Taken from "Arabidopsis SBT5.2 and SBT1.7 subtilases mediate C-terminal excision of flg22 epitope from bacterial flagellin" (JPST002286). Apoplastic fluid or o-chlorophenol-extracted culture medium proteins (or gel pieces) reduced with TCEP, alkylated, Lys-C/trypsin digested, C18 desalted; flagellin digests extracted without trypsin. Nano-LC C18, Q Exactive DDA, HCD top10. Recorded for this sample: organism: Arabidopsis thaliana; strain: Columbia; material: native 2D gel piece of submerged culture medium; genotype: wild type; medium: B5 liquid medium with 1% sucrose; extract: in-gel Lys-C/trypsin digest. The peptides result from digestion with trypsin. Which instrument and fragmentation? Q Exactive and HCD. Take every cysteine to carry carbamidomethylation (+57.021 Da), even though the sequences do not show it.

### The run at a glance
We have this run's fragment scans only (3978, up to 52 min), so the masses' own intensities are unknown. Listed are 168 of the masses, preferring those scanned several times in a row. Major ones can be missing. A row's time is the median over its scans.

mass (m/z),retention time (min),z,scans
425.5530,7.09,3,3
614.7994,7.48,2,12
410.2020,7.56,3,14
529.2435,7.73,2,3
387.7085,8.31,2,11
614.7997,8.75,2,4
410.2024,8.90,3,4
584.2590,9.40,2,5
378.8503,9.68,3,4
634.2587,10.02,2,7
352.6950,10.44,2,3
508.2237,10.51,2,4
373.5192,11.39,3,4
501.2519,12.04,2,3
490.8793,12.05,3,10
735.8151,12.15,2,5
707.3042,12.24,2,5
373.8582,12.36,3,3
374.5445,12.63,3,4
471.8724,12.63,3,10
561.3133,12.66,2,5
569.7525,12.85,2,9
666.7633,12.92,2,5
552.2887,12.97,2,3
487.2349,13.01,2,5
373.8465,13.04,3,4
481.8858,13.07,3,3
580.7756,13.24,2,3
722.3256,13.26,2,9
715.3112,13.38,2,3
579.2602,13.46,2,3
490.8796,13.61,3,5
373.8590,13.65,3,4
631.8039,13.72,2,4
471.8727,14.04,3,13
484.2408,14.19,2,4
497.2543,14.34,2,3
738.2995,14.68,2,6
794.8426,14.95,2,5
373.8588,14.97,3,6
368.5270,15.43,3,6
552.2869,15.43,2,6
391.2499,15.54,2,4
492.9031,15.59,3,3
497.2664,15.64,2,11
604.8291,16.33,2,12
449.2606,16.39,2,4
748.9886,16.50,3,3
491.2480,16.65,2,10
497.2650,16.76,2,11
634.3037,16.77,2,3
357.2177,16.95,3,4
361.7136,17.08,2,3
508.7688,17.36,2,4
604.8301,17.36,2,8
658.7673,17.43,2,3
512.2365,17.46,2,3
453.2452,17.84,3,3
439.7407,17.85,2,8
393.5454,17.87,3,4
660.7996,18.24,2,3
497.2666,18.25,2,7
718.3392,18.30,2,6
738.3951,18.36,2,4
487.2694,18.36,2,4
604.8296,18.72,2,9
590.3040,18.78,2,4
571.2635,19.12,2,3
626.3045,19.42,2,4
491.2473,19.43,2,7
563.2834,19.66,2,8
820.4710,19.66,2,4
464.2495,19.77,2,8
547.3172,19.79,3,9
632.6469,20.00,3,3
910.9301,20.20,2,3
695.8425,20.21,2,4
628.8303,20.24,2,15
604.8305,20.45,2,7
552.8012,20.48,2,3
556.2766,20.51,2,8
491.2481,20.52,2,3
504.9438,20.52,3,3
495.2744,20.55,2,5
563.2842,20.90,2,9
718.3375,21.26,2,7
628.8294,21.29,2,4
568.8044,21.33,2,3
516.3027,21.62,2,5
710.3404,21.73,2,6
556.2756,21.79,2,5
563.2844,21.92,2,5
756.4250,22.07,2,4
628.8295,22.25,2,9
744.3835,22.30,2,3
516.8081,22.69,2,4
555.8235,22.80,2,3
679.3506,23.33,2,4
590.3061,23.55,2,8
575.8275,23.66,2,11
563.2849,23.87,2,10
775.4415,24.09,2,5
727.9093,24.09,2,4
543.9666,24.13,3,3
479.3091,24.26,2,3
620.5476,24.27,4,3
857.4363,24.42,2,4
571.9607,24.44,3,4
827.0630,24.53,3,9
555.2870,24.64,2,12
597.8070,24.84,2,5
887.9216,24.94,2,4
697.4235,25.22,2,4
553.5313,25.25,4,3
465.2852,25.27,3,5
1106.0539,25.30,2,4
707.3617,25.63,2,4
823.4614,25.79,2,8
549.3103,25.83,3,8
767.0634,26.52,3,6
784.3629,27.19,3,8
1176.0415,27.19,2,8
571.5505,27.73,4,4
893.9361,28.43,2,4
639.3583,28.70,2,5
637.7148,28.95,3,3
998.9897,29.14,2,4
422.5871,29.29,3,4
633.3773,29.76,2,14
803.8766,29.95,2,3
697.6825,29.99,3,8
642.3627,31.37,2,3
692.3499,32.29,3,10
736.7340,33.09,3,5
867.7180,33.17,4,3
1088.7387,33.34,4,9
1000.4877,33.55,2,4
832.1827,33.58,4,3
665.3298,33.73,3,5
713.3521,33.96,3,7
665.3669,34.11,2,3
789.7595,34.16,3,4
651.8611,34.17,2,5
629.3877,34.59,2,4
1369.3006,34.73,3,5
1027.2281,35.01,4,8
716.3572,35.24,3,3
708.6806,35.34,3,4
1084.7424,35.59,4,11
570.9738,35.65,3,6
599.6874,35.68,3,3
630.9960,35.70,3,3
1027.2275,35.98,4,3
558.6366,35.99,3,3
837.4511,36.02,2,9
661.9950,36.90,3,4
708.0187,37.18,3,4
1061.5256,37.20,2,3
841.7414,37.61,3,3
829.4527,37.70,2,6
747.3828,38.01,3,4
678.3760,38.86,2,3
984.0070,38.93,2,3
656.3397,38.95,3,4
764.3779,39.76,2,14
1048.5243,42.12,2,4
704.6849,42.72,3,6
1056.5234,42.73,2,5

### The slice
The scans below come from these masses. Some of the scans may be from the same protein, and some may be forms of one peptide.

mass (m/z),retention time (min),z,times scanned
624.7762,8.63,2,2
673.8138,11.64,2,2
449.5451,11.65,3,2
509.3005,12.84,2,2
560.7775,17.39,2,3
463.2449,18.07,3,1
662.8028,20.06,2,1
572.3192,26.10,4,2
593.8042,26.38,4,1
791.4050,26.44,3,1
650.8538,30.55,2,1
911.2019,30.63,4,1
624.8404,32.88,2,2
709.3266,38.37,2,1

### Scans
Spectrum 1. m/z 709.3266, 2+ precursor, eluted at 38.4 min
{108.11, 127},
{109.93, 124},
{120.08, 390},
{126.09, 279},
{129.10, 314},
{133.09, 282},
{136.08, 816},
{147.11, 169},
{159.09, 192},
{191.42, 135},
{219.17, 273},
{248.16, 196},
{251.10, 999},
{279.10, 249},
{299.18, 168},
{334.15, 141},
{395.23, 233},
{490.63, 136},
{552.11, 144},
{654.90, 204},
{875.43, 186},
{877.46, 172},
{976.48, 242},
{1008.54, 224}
Peptide matches:
#1 DYYTFWFFTK | 0.99
Protein: Mannosylglycoprotein endo-beta-mannosidase (EBM, Q75W54, Arabidopsis thaliana)
Fragment assignments: {"251.10": "a2", "136.08": "imm Y", "120.08": "imm F", "129.10": "y1-H2O", "279.10": "b2", "976.48": "y7", "395.23": "y3", "248.16": "y2", "159.09": "imm W", "875.43": "y6", "147.11": "y1", "334.15": "internal FW"}

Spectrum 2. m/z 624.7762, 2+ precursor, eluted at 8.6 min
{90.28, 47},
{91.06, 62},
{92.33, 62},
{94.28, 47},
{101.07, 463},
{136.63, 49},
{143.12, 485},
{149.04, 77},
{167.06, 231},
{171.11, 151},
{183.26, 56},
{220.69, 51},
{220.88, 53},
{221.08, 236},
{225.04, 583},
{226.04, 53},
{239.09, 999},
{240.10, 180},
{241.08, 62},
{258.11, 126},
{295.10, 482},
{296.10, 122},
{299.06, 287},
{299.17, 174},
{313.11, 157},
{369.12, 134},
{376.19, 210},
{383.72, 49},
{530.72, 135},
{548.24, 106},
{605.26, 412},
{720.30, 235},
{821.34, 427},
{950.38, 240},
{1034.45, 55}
Peptide matches:
#1 GLQETDGGDSNR | 0.99
Protein: Beta-D-xylosidase 4 (BXL4, Q9FLG1, Arabidopsis thaliana)
Fragment assignments: {"143.12": "a2", "101.07": "imm Q", "821.34": "y8", "605.26": "y6", "950.38": "y9", "720.30": "y7", "376.19": "y3", "299.17": "b3", "171.11": "b2", "530.72": "y10-H2O++", "548.24": "y5"}

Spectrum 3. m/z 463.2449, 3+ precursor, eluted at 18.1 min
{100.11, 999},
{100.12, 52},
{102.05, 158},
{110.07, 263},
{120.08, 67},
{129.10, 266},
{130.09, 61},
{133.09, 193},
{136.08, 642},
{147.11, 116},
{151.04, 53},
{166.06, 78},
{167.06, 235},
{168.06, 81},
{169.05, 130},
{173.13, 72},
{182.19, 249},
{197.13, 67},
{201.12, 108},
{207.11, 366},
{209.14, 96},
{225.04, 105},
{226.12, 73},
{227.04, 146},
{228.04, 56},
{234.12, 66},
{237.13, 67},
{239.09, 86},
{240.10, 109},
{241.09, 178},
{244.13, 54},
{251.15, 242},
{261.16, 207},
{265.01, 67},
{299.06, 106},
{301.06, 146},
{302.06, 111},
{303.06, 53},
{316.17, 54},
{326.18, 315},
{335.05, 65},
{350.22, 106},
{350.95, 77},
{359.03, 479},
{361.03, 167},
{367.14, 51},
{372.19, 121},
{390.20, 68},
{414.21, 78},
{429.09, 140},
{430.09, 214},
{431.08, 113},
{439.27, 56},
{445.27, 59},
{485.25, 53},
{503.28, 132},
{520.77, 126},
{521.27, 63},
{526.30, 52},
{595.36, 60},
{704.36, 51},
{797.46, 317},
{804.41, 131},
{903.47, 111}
Peptide matches:
#1 AYLHVTAELENK | 0.99
Protein: Mannosylglycoprotein endo-beta-mannosidase (EBM, Q75W54, Arabidopsis thaliana)
Fragment assignments: {"136.08": "imm Y", "207.11": "a2", "129.10": "y1-H2O", "110.07": "imm H", "261.16": "y2", "102.05": "imm E", "503.28": "y4", "804.41": "y7", "520.77": "y9++", "372.19": "y3-H2O", "147.11": "y1", "903.47": "y8", "350.22": "internal LHV", "414.21": "internal YLH", "390.20": "y3", "234.12": "b4-H2O++", "130.09": "y1-NH3", "244.13": "y2-NH3", "485.25": "b4"}

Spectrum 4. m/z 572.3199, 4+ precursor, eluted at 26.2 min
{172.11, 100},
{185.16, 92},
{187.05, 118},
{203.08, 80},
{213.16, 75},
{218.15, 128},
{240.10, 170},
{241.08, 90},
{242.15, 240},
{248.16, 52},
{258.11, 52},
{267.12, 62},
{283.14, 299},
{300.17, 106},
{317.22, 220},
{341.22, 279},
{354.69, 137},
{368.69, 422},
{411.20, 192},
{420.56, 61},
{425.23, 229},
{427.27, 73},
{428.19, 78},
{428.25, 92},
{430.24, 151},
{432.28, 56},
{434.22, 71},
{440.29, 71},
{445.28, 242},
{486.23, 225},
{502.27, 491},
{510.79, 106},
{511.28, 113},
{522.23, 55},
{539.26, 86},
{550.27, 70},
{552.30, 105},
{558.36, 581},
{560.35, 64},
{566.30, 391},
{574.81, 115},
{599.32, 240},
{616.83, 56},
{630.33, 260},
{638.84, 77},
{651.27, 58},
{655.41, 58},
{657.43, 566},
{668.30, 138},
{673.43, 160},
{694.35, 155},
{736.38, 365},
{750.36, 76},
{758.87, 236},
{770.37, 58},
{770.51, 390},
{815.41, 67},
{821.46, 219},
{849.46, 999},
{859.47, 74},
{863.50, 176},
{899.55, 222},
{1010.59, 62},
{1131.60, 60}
Peptide matches:
#1 DRVDLHLPGQQQELVIQVAK | 0.99
Protein: Beta-D-xylosidase 4 (BXL4, Q9FLG1, Arabidopsis thaliana)
Fragment assignments: {"849.46": "b7", "558.36": "y5", "657.43": "y6", "502.27": "b9++", "368.69": "b6++", "566.30": "b10++", "770.51": "y7", "736.38": "b6", "283.14": "internal PGQ", "341.22": "internal VIQ", "630.33": "b11++", "445.28": "y4", "599.32": "b5", "242.15": "internal IQ", "758.87": "b13++", "425.23": "b7++", "486.23": "b4", "899.55": "y8", "317.22": "y3", "821.46": "a7", "411.20": "internal PGQQ", "240.10": "internal QE-H2O", "694.35": "b12++", "668.30": "internal PGQQQE", "218.15": "y2", "185.16": "internal LV-CO", "428.25": "y4-NH3", "539.26": "internal PGQQQ", "750.36": "b13-NH3++", "213.16": "internal LV", "427.27": "y4-H2O", "440.29": "internal VIQV", "815.41": "b14++", "1010.59": "y9-NH3", "420.56": "b11+++", "1131.60": "b10", "258.11": "internal QE"}

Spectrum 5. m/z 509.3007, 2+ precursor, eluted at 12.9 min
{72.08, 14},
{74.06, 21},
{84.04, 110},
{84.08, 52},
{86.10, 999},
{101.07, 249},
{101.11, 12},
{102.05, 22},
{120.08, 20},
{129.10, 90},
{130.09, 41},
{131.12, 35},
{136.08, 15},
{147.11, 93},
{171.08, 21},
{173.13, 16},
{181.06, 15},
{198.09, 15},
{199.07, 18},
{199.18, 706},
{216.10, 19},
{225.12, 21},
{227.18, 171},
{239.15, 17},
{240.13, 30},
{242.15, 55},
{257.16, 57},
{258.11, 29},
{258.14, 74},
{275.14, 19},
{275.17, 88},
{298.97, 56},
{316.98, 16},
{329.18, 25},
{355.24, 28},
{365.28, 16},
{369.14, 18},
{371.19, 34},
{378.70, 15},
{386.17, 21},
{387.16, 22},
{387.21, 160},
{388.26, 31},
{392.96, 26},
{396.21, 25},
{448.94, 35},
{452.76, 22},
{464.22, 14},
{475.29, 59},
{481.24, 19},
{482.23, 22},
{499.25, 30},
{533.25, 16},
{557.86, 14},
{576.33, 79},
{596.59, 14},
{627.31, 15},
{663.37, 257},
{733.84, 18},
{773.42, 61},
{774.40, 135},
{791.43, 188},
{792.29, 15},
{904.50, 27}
Peptide matches:
#1 LLQSTSIQK | 0.99
Protein: Glucan endo-1,3-beta-glucosidase 7 (At4g34480, Q9M069, Arabidopsis thaliana)
Fragment assignments: {"86.10": "imm L/I", "199.18": "a2", "663.37": "y6", "101.07": "imm Q", "791.43": "y7", "227.18": "b2", "387.21": "y7-H2O++", "774.40": "y7-NH3", "84.04": "imm Q-NH3", "147.11": "y1", "129.10": "y1-H2O", "275.17": "y2", "576.33": "y5", "258.14": "y2-NH3", "773.42": "y7-H2O", "475.29": "y4", "257.16": "y2-H2O", "242.15": "internal LQ", "84.08": "imm K-NH3", "130.09": "y1-NH3", "388.26": "y3", "355.24": "b3", "904.50": "y8", "396.21": "y7++", "329.18": "internal LQS", "452.76": "y8++", "74.06": "imm T", "216.10": "internal QS", "198.09": "internal QS-H2O", "101.11": "imm K"}

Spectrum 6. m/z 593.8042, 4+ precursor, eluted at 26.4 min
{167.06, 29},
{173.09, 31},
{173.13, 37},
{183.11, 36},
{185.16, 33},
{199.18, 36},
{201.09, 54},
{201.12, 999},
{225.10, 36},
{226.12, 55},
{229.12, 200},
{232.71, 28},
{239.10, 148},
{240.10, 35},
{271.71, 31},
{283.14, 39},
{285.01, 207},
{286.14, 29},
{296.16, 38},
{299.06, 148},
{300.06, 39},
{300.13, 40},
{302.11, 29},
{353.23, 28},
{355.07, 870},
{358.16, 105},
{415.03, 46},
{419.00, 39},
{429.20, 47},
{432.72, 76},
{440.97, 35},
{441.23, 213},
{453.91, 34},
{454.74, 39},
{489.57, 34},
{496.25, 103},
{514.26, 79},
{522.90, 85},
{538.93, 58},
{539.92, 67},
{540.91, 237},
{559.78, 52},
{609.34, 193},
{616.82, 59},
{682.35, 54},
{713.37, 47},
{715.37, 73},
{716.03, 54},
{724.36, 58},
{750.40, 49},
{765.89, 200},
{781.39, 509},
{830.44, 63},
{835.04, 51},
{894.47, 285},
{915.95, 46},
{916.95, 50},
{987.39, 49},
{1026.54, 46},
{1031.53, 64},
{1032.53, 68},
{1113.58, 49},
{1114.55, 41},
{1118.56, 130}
Peptide matches:
#1 DIEALGDKPAMISHIGDISYAR | 0.99
Protein: Probable inactive purple acid phosphatase 2 (PAP2, Q9LMG7, Arabidopsis thaliana)
Fragment assignments: {"201.12": "a2", "781.39": "y7", "894.47": "y8", "229.12": "b2", "765.89": "y14++", "609.34": "y5", "1118.56": "y10", "358.16": "b3", "496.25": "y4", "715.37": "y20+++", "1032.53": "y9 iso1", "1031.53": "y9", "724.36": "y6", "201.09": "internal EA", "559.78": "y10++", "429.20": "b4", "915.95": "y17++", "296.16": "y5-H2O++", "225.10": "internal SH", "173.09": "internal EA-CO", "286.14": "internal LGD"}

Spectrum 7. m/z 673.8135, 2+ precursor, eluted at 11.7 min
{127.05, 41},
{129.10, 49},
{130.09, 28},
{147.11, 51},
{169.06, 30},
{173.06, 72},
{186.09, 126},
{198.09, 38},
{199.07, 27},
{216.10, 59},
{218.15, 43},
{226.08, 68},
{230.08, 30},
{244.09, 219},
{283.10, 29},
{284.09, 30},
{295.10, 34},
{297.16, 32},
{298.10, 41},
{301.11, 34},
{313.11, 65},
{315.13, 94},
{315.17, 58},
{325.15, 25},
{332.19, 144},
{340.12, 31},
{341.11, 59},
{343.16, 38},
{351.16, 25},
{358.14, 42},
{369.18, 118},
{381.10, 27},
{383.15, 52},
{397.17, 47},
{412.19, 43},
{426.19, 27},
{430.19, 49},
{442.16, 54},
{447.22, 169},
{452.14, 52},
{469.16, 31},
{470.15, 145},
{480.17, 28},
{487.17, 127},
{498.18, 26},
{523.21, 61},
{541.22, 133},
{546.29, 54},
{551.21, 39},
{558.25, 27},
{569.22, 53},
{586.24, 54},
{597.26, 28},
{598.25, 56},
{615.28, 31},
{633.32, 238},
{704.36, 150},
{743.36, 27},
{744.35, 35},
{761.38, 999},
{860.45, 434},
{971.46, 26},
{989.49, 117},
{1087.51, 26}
Peptide matches:
#1 GDANEVGASVDNAK | 0.99
Protein: Glucan endo-1,3-beta-glucosidase 7 (At4g34480, Q9M069, Arabidopsis thaliana)
Fragment assignments: {"761.38": "y8", "860.45": "y9", "633.32": "y6", "244.09": "b3", "447.22": "y4", "704.36": "y7", "470.15": "b5-NH3", "332.19": "y3", "487.17": "b5", "186.09": "internal AN", "989.49": "y10", "315.13": "internal ANE", "173.06": "b2", "226.08": "b3-H2O", "216.10": "a3", "341.11": "b4-NH3", "315.17": "y3-NH3", "586.24": "b6", "546.29": "y5", "569.22": "b6-NH3", "147.11": "y1", "129.10": "y1-H2O", "430.19": "y4-NH3", "218.15": "y2", "358.14": "b4", "343.16": "internal NEV", "744.35": "y8-NH3", "301.11": "internal DAN", "340.12": "b4-H2O", "469.16": "b5-H2O", "230.08": "internal DN", "130.09": "y1-NH3", "558.25": "a6", "743.36": "y8-H2O", "325.15": "internal NEV-H2O"}

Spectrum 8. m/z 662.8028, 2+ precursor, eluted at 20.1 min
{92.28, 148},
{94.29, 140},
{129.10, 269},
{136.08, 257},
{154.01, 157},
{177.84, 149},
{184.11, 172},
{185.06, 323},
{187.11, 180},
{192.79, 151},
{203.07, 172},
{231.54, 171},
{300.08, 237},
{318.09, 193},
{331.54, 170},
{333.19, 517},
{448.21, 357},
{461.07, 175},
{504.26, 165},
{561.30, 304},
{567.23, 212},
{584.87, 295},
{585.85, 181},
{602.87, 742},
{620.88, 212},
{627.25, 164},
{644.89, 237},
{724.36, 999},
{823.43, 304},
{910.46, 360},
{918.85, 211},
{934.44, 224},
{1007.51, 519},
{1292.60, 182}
Peptide matches:
#1 DSDPSVYLDGTR | 0.99
Protein: Mannosylglycoprotein endo-beta-mannosidase (EBM, Q75W54, Arabidopsis thaliana)
Fragment assignments: {"724.36": "y6", "1007.51": "y9", "333.19": "y3", "910.46": "y8", "448.21": "y4", "185.06": "b2-H2O", "561.30": "y5", "823.43": "y7", "136.08": "imm Y", "300.08": "b3-H2O", "318.09": "b3", "187.11": "internal SV", "203.07": "b2", "504.26": "y9++"}

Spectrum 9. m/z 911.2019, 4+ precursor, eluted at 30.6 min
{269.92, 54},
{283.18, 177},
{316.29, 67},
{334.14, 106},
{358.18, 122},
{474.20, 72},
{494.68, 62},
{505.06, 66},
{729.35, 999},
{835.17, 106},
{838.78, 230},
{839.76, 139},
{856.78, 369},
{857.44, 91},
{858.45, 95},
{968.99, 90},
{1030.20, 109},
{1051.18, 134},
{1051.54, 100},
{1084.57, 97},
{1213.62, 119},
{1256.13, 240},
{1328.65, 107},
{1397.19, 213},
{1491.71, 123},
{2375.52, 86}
Peptide matches:
#1 SM(ox)VGTPLM(ox)PGKPVDTYIFALYDENLKPGPSSER | 0.90
Protein: Glucan endo-1,3-beta-glucosidase 7 (At4g34480, Q9M069, Arabidopsis thaliana)
Fragment assignments: {"729.35": "y7", "1256.13": "y22++", "1397.19": "y25++", "283.18": "internal PGK", "1491.71": "y13", "358.18": "internal PLM(ox)", "1213.62": "y11", "1328.65": "y12", "334.14": "b3", "1084.57": "y10", "858.45": "y8 iso1", "857.44": "y8", "474.20": "b5-H2O"}

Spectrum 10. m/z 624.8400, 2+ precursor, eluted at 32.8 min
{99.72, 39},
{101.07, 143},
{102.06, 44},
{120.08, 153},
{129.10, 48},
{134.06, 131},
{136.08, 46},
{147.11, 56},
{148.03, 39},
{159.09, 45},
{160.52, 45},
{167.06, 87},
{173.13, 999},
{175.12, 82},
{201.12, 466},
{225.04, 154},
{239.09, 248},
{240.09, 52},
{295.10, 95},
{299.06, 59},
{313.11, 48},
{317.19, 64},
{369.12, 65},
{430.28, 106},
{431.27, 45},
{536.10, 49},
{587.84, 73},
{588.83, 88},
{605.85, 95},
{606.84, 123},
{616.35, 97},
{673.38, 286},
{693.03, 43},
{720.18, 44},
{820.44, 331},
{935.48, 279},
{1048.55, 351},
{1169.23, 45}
Peptide matches:
#1 TVLDFGWIAAR | 0.99
Protein: Mannosylglycoprotein endo-beta-mannosidase (EBM, Q75W54, Arabidopsis thaliana)
Fragment assignments: {"173.13": "a2", "201.12": "b2", "1048.55": "y9", "820.44": "y7", "673.38": "y6", "935.48": "y8", "120.08": "imm F", "430.28": "y4", "616.35": "y5", "175.12": "y1", "317.19": "y3", "159.09": "imm W"}

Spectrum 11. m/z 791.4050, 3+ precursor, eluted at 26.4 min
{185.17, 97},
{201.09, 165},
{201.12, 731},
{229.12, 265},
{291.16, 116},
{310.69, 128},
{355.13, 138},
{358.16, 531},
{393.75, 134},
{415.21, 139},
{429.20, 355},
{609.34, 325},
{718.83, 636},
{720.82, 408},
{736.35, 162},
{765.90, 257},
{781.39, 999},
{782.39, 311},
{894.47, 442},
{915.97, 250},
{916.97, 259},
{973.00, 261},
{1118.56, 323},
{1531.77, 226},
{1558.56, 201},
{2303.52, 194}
Same neutral mass as scan 6, at another charge and at about the same time. Recurring here: scan 6's b3, b4, y5, y7, y8, y10, y14++ and y17++.
Peptide matches:
#1 DIEALGDKPAMISHIGDISYAR | 0.90
Protein: Probable inactive purple acid phosphatase 2 (PAP2, Q9LMG7, Arabidopsis thaliana)
Fragment assignments: {"781.39": "y7", "201.12": "a2", "358.16": "b3", "894.47": "y8", "429.20": "b4", "609.34": "y5", "1118.56": "y10", "229.12": "b2", "765.90": "y14++", "915.97": "y17++", "201.09": "internal EA"}

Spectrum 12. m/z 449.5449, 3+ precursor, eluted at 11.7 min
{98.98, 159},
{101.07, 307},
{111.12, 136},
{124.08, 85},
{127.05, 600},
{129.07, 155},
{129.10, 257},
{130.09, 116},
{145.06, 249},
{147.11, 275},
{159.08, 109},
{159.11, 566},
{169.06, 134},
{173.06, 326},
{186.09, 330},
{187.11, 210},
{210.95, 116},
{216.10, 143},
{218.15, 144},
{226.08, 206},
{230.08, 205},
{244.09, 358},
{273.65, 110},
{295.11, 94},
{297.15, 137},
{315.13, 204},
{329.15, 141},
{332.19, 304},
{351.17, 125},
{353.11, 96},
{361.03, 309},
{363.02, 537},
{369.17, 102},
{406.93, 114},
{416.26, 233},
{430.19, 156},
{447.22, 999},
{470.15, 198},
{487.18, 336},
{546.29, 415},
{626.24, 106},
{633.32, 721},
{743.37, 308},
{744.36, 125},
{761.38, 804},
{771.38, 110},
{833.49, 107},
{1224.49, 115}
Same neutral mass as scan 7, at another charge and at about the same time. Shared peaks include that scan's b5, y1, y2, y3, y4, y5, y6 and y8.
Peptide matches:
#1 GDANEVGASVDNAK | 0.99
Protein: Glucan endo-1,3-beta-glucosidase 7 (At4g34480, Q9M069, Arabidopsis thaliana)
Fragment assignments: {"447.22": "y4", "761.38": "y8", "633.32": "y6", "159.11": "internal SV-CO", "546.29": "y5", "244.09": "b3", "487.18": "b5", "186.09": "internal AN", "173.06": "b2", "743.37": "y8-H2O", "101.07": "internal GA-CO", "332.19": "y3", "147.11": "y1", "129.10": "y1-H2O", "145.06": "a2", "187.11": "internal SV", "226.08": "b3-H2O", "230.08": "internal DN", "315.13": "internal ANE", "470.15": "b5-NH3", "430.19": "y4-NH3", "129.07": "internal GA", "218.15": "y2", "216.10": "a3", "744.36": "y8-NH3", "130.09": "y1-NH3", "273.65": "y5++", "159.08": "internal AS", "626.24": "b7-NH3"}

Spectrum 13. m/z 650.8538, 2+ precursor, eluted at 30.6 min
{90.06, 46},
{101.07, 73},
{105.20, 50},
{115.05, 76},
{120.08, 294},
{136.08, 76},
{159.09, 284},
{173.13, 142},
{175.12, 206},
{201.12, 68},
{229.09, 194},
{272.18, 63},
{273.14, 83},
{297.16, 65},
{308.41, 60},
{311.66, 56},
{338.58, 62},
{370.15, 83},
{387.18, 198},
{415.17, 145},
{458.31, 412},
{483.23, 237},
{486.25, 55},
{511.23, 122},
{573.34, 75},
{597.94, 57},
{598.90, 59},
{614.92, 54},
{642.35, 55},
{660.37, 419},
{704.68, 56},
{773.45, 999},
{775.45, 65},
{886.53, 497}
Peptide matches:
#1 GGNWILSDGLLR | 0.99
Protein: Mannosylglycoprotein endo-beta-mannosidase (EBM, Q75W54, Arabidopsis thaliana)
Fragment assignments: {"773.45": "y7", "886.53": "y8", "660.37": "y6", "458.31": "y4", "159.09": "imm W", "175.12": "y1", "387.18": "a4", "229.09": "b3", "415.17": "b4", "173.13": "internal LS-CO", "511.23": "b5-NH3", "115.05": "b2", "573.34": "y5", "201.12": "internal LS", "642.35": "precursor-NH3++"}

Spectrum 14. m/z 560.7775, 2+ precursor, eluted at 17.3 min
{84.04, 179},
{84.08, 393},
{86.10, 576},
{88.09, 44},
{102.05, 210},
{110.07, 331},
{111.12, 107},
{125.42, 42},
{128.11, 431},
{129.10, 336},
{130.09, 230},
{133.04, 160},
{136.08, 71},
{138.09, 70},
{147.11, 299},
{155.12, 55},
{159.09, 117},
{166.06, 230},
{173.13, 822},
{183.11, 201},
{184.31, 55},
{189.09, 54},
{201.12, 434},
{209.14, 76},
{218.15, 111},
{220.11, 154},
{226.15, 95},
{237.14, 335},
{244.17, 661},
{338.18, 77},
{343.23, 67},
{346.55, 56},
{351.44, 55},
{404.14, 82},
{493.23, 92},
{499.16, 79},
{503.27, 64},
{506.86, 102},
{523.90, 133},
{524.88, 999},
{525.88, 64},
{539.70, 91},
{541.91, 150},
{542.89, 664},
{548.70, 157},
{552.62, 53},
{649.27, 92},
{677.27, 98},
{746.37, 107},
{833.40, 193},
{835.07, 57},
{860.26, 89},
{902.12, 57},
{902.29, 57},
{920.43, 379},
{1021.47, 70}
Peptide matches:
#1 VTSSGWCVPK | 0.99
Protein: Glucan endo-1,3-beta-glucosidase 7 (At4g34480, Q9M069, Arabidopsis thaliana)
Fragment assignments: {"173.13": "a2", "244.17": "y2", "201.12": "b2", "84.08": "imm K-NH3", "920.43": "y8", "129.10": "y1-H2O", "147.11": "y1", "130.09": "y1-NH3", "183.11": "b2-H2O", "833.40": "y7", "133.04": "imm C(cam)", "159.09": "imm W", "746.37": "y6", "226.15": "y2-H2O", "404.14": "internal GWC", "1021.47": "y9", "343.23": "y3", "503.27": "y4"}

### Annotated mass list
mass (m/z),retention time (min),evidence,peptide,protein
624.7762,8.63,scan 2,GLQETDGGDSNR,BXL4
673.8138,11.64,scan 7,GDANEVGASVDNAK,At4g34480
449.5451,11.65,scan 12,GDANEVGASVDNAK,At4g34480
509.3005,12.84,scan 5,LLQSTSIQK,At4g34480
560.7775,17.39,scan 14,VTSSGWCVPK,At4g34480
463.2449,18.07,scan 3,AYLHVTAELENK,EBM
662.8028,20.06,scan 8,DSDPSVYLDGTR,EBM
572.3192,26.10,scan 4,DRVDLHLPGQQQELVIQVAK,BXL4
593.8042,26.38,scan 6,DIEALGDKPAMISHIGDISYAR,PAP2
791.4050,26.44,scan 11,DIEALGDKPAMISHIGDISYAR,PAP2
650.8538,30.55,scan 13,GGNWILSDGLLR,EBM
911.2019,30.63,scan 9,SM(ox)VGTPLM(ox)PGKPVDTYIFALYDENLKPGPSSER,At4g34480
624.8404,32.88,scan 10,TVLDFGWIAAR,EBM
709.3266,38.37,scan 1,DYYTFWFFTK,EBM

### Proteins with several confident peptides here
- Scans 1, 3, 8, 10 and 13: 5 peptides of Mannosylglycoprotein endo-beta-mannosidase (EBM, Q75W54, Arabidopsis thaliana). These scans cover residues 7-17, 82-91, 227-238, 354-365 and 494-505 of its 944 residues.
- Scans 2 and 4: 2 peptides of Beta-D-xylosidase 4 (BXL4, Q9FLG1, Arabidopsis thaliana). These scans cover residues 206-217 and 515-534 of its 784 residues.
- Scans 5, 7, 9, 12 and 14: 4 peptides of Glucan endo-1,3-beta-glucosidase 7 (At4g34480, Q9M069, Arabidopsis thaliana). These scans cover residues 46-54, 271-284, 296-328 and 359-368 of its 504 residues.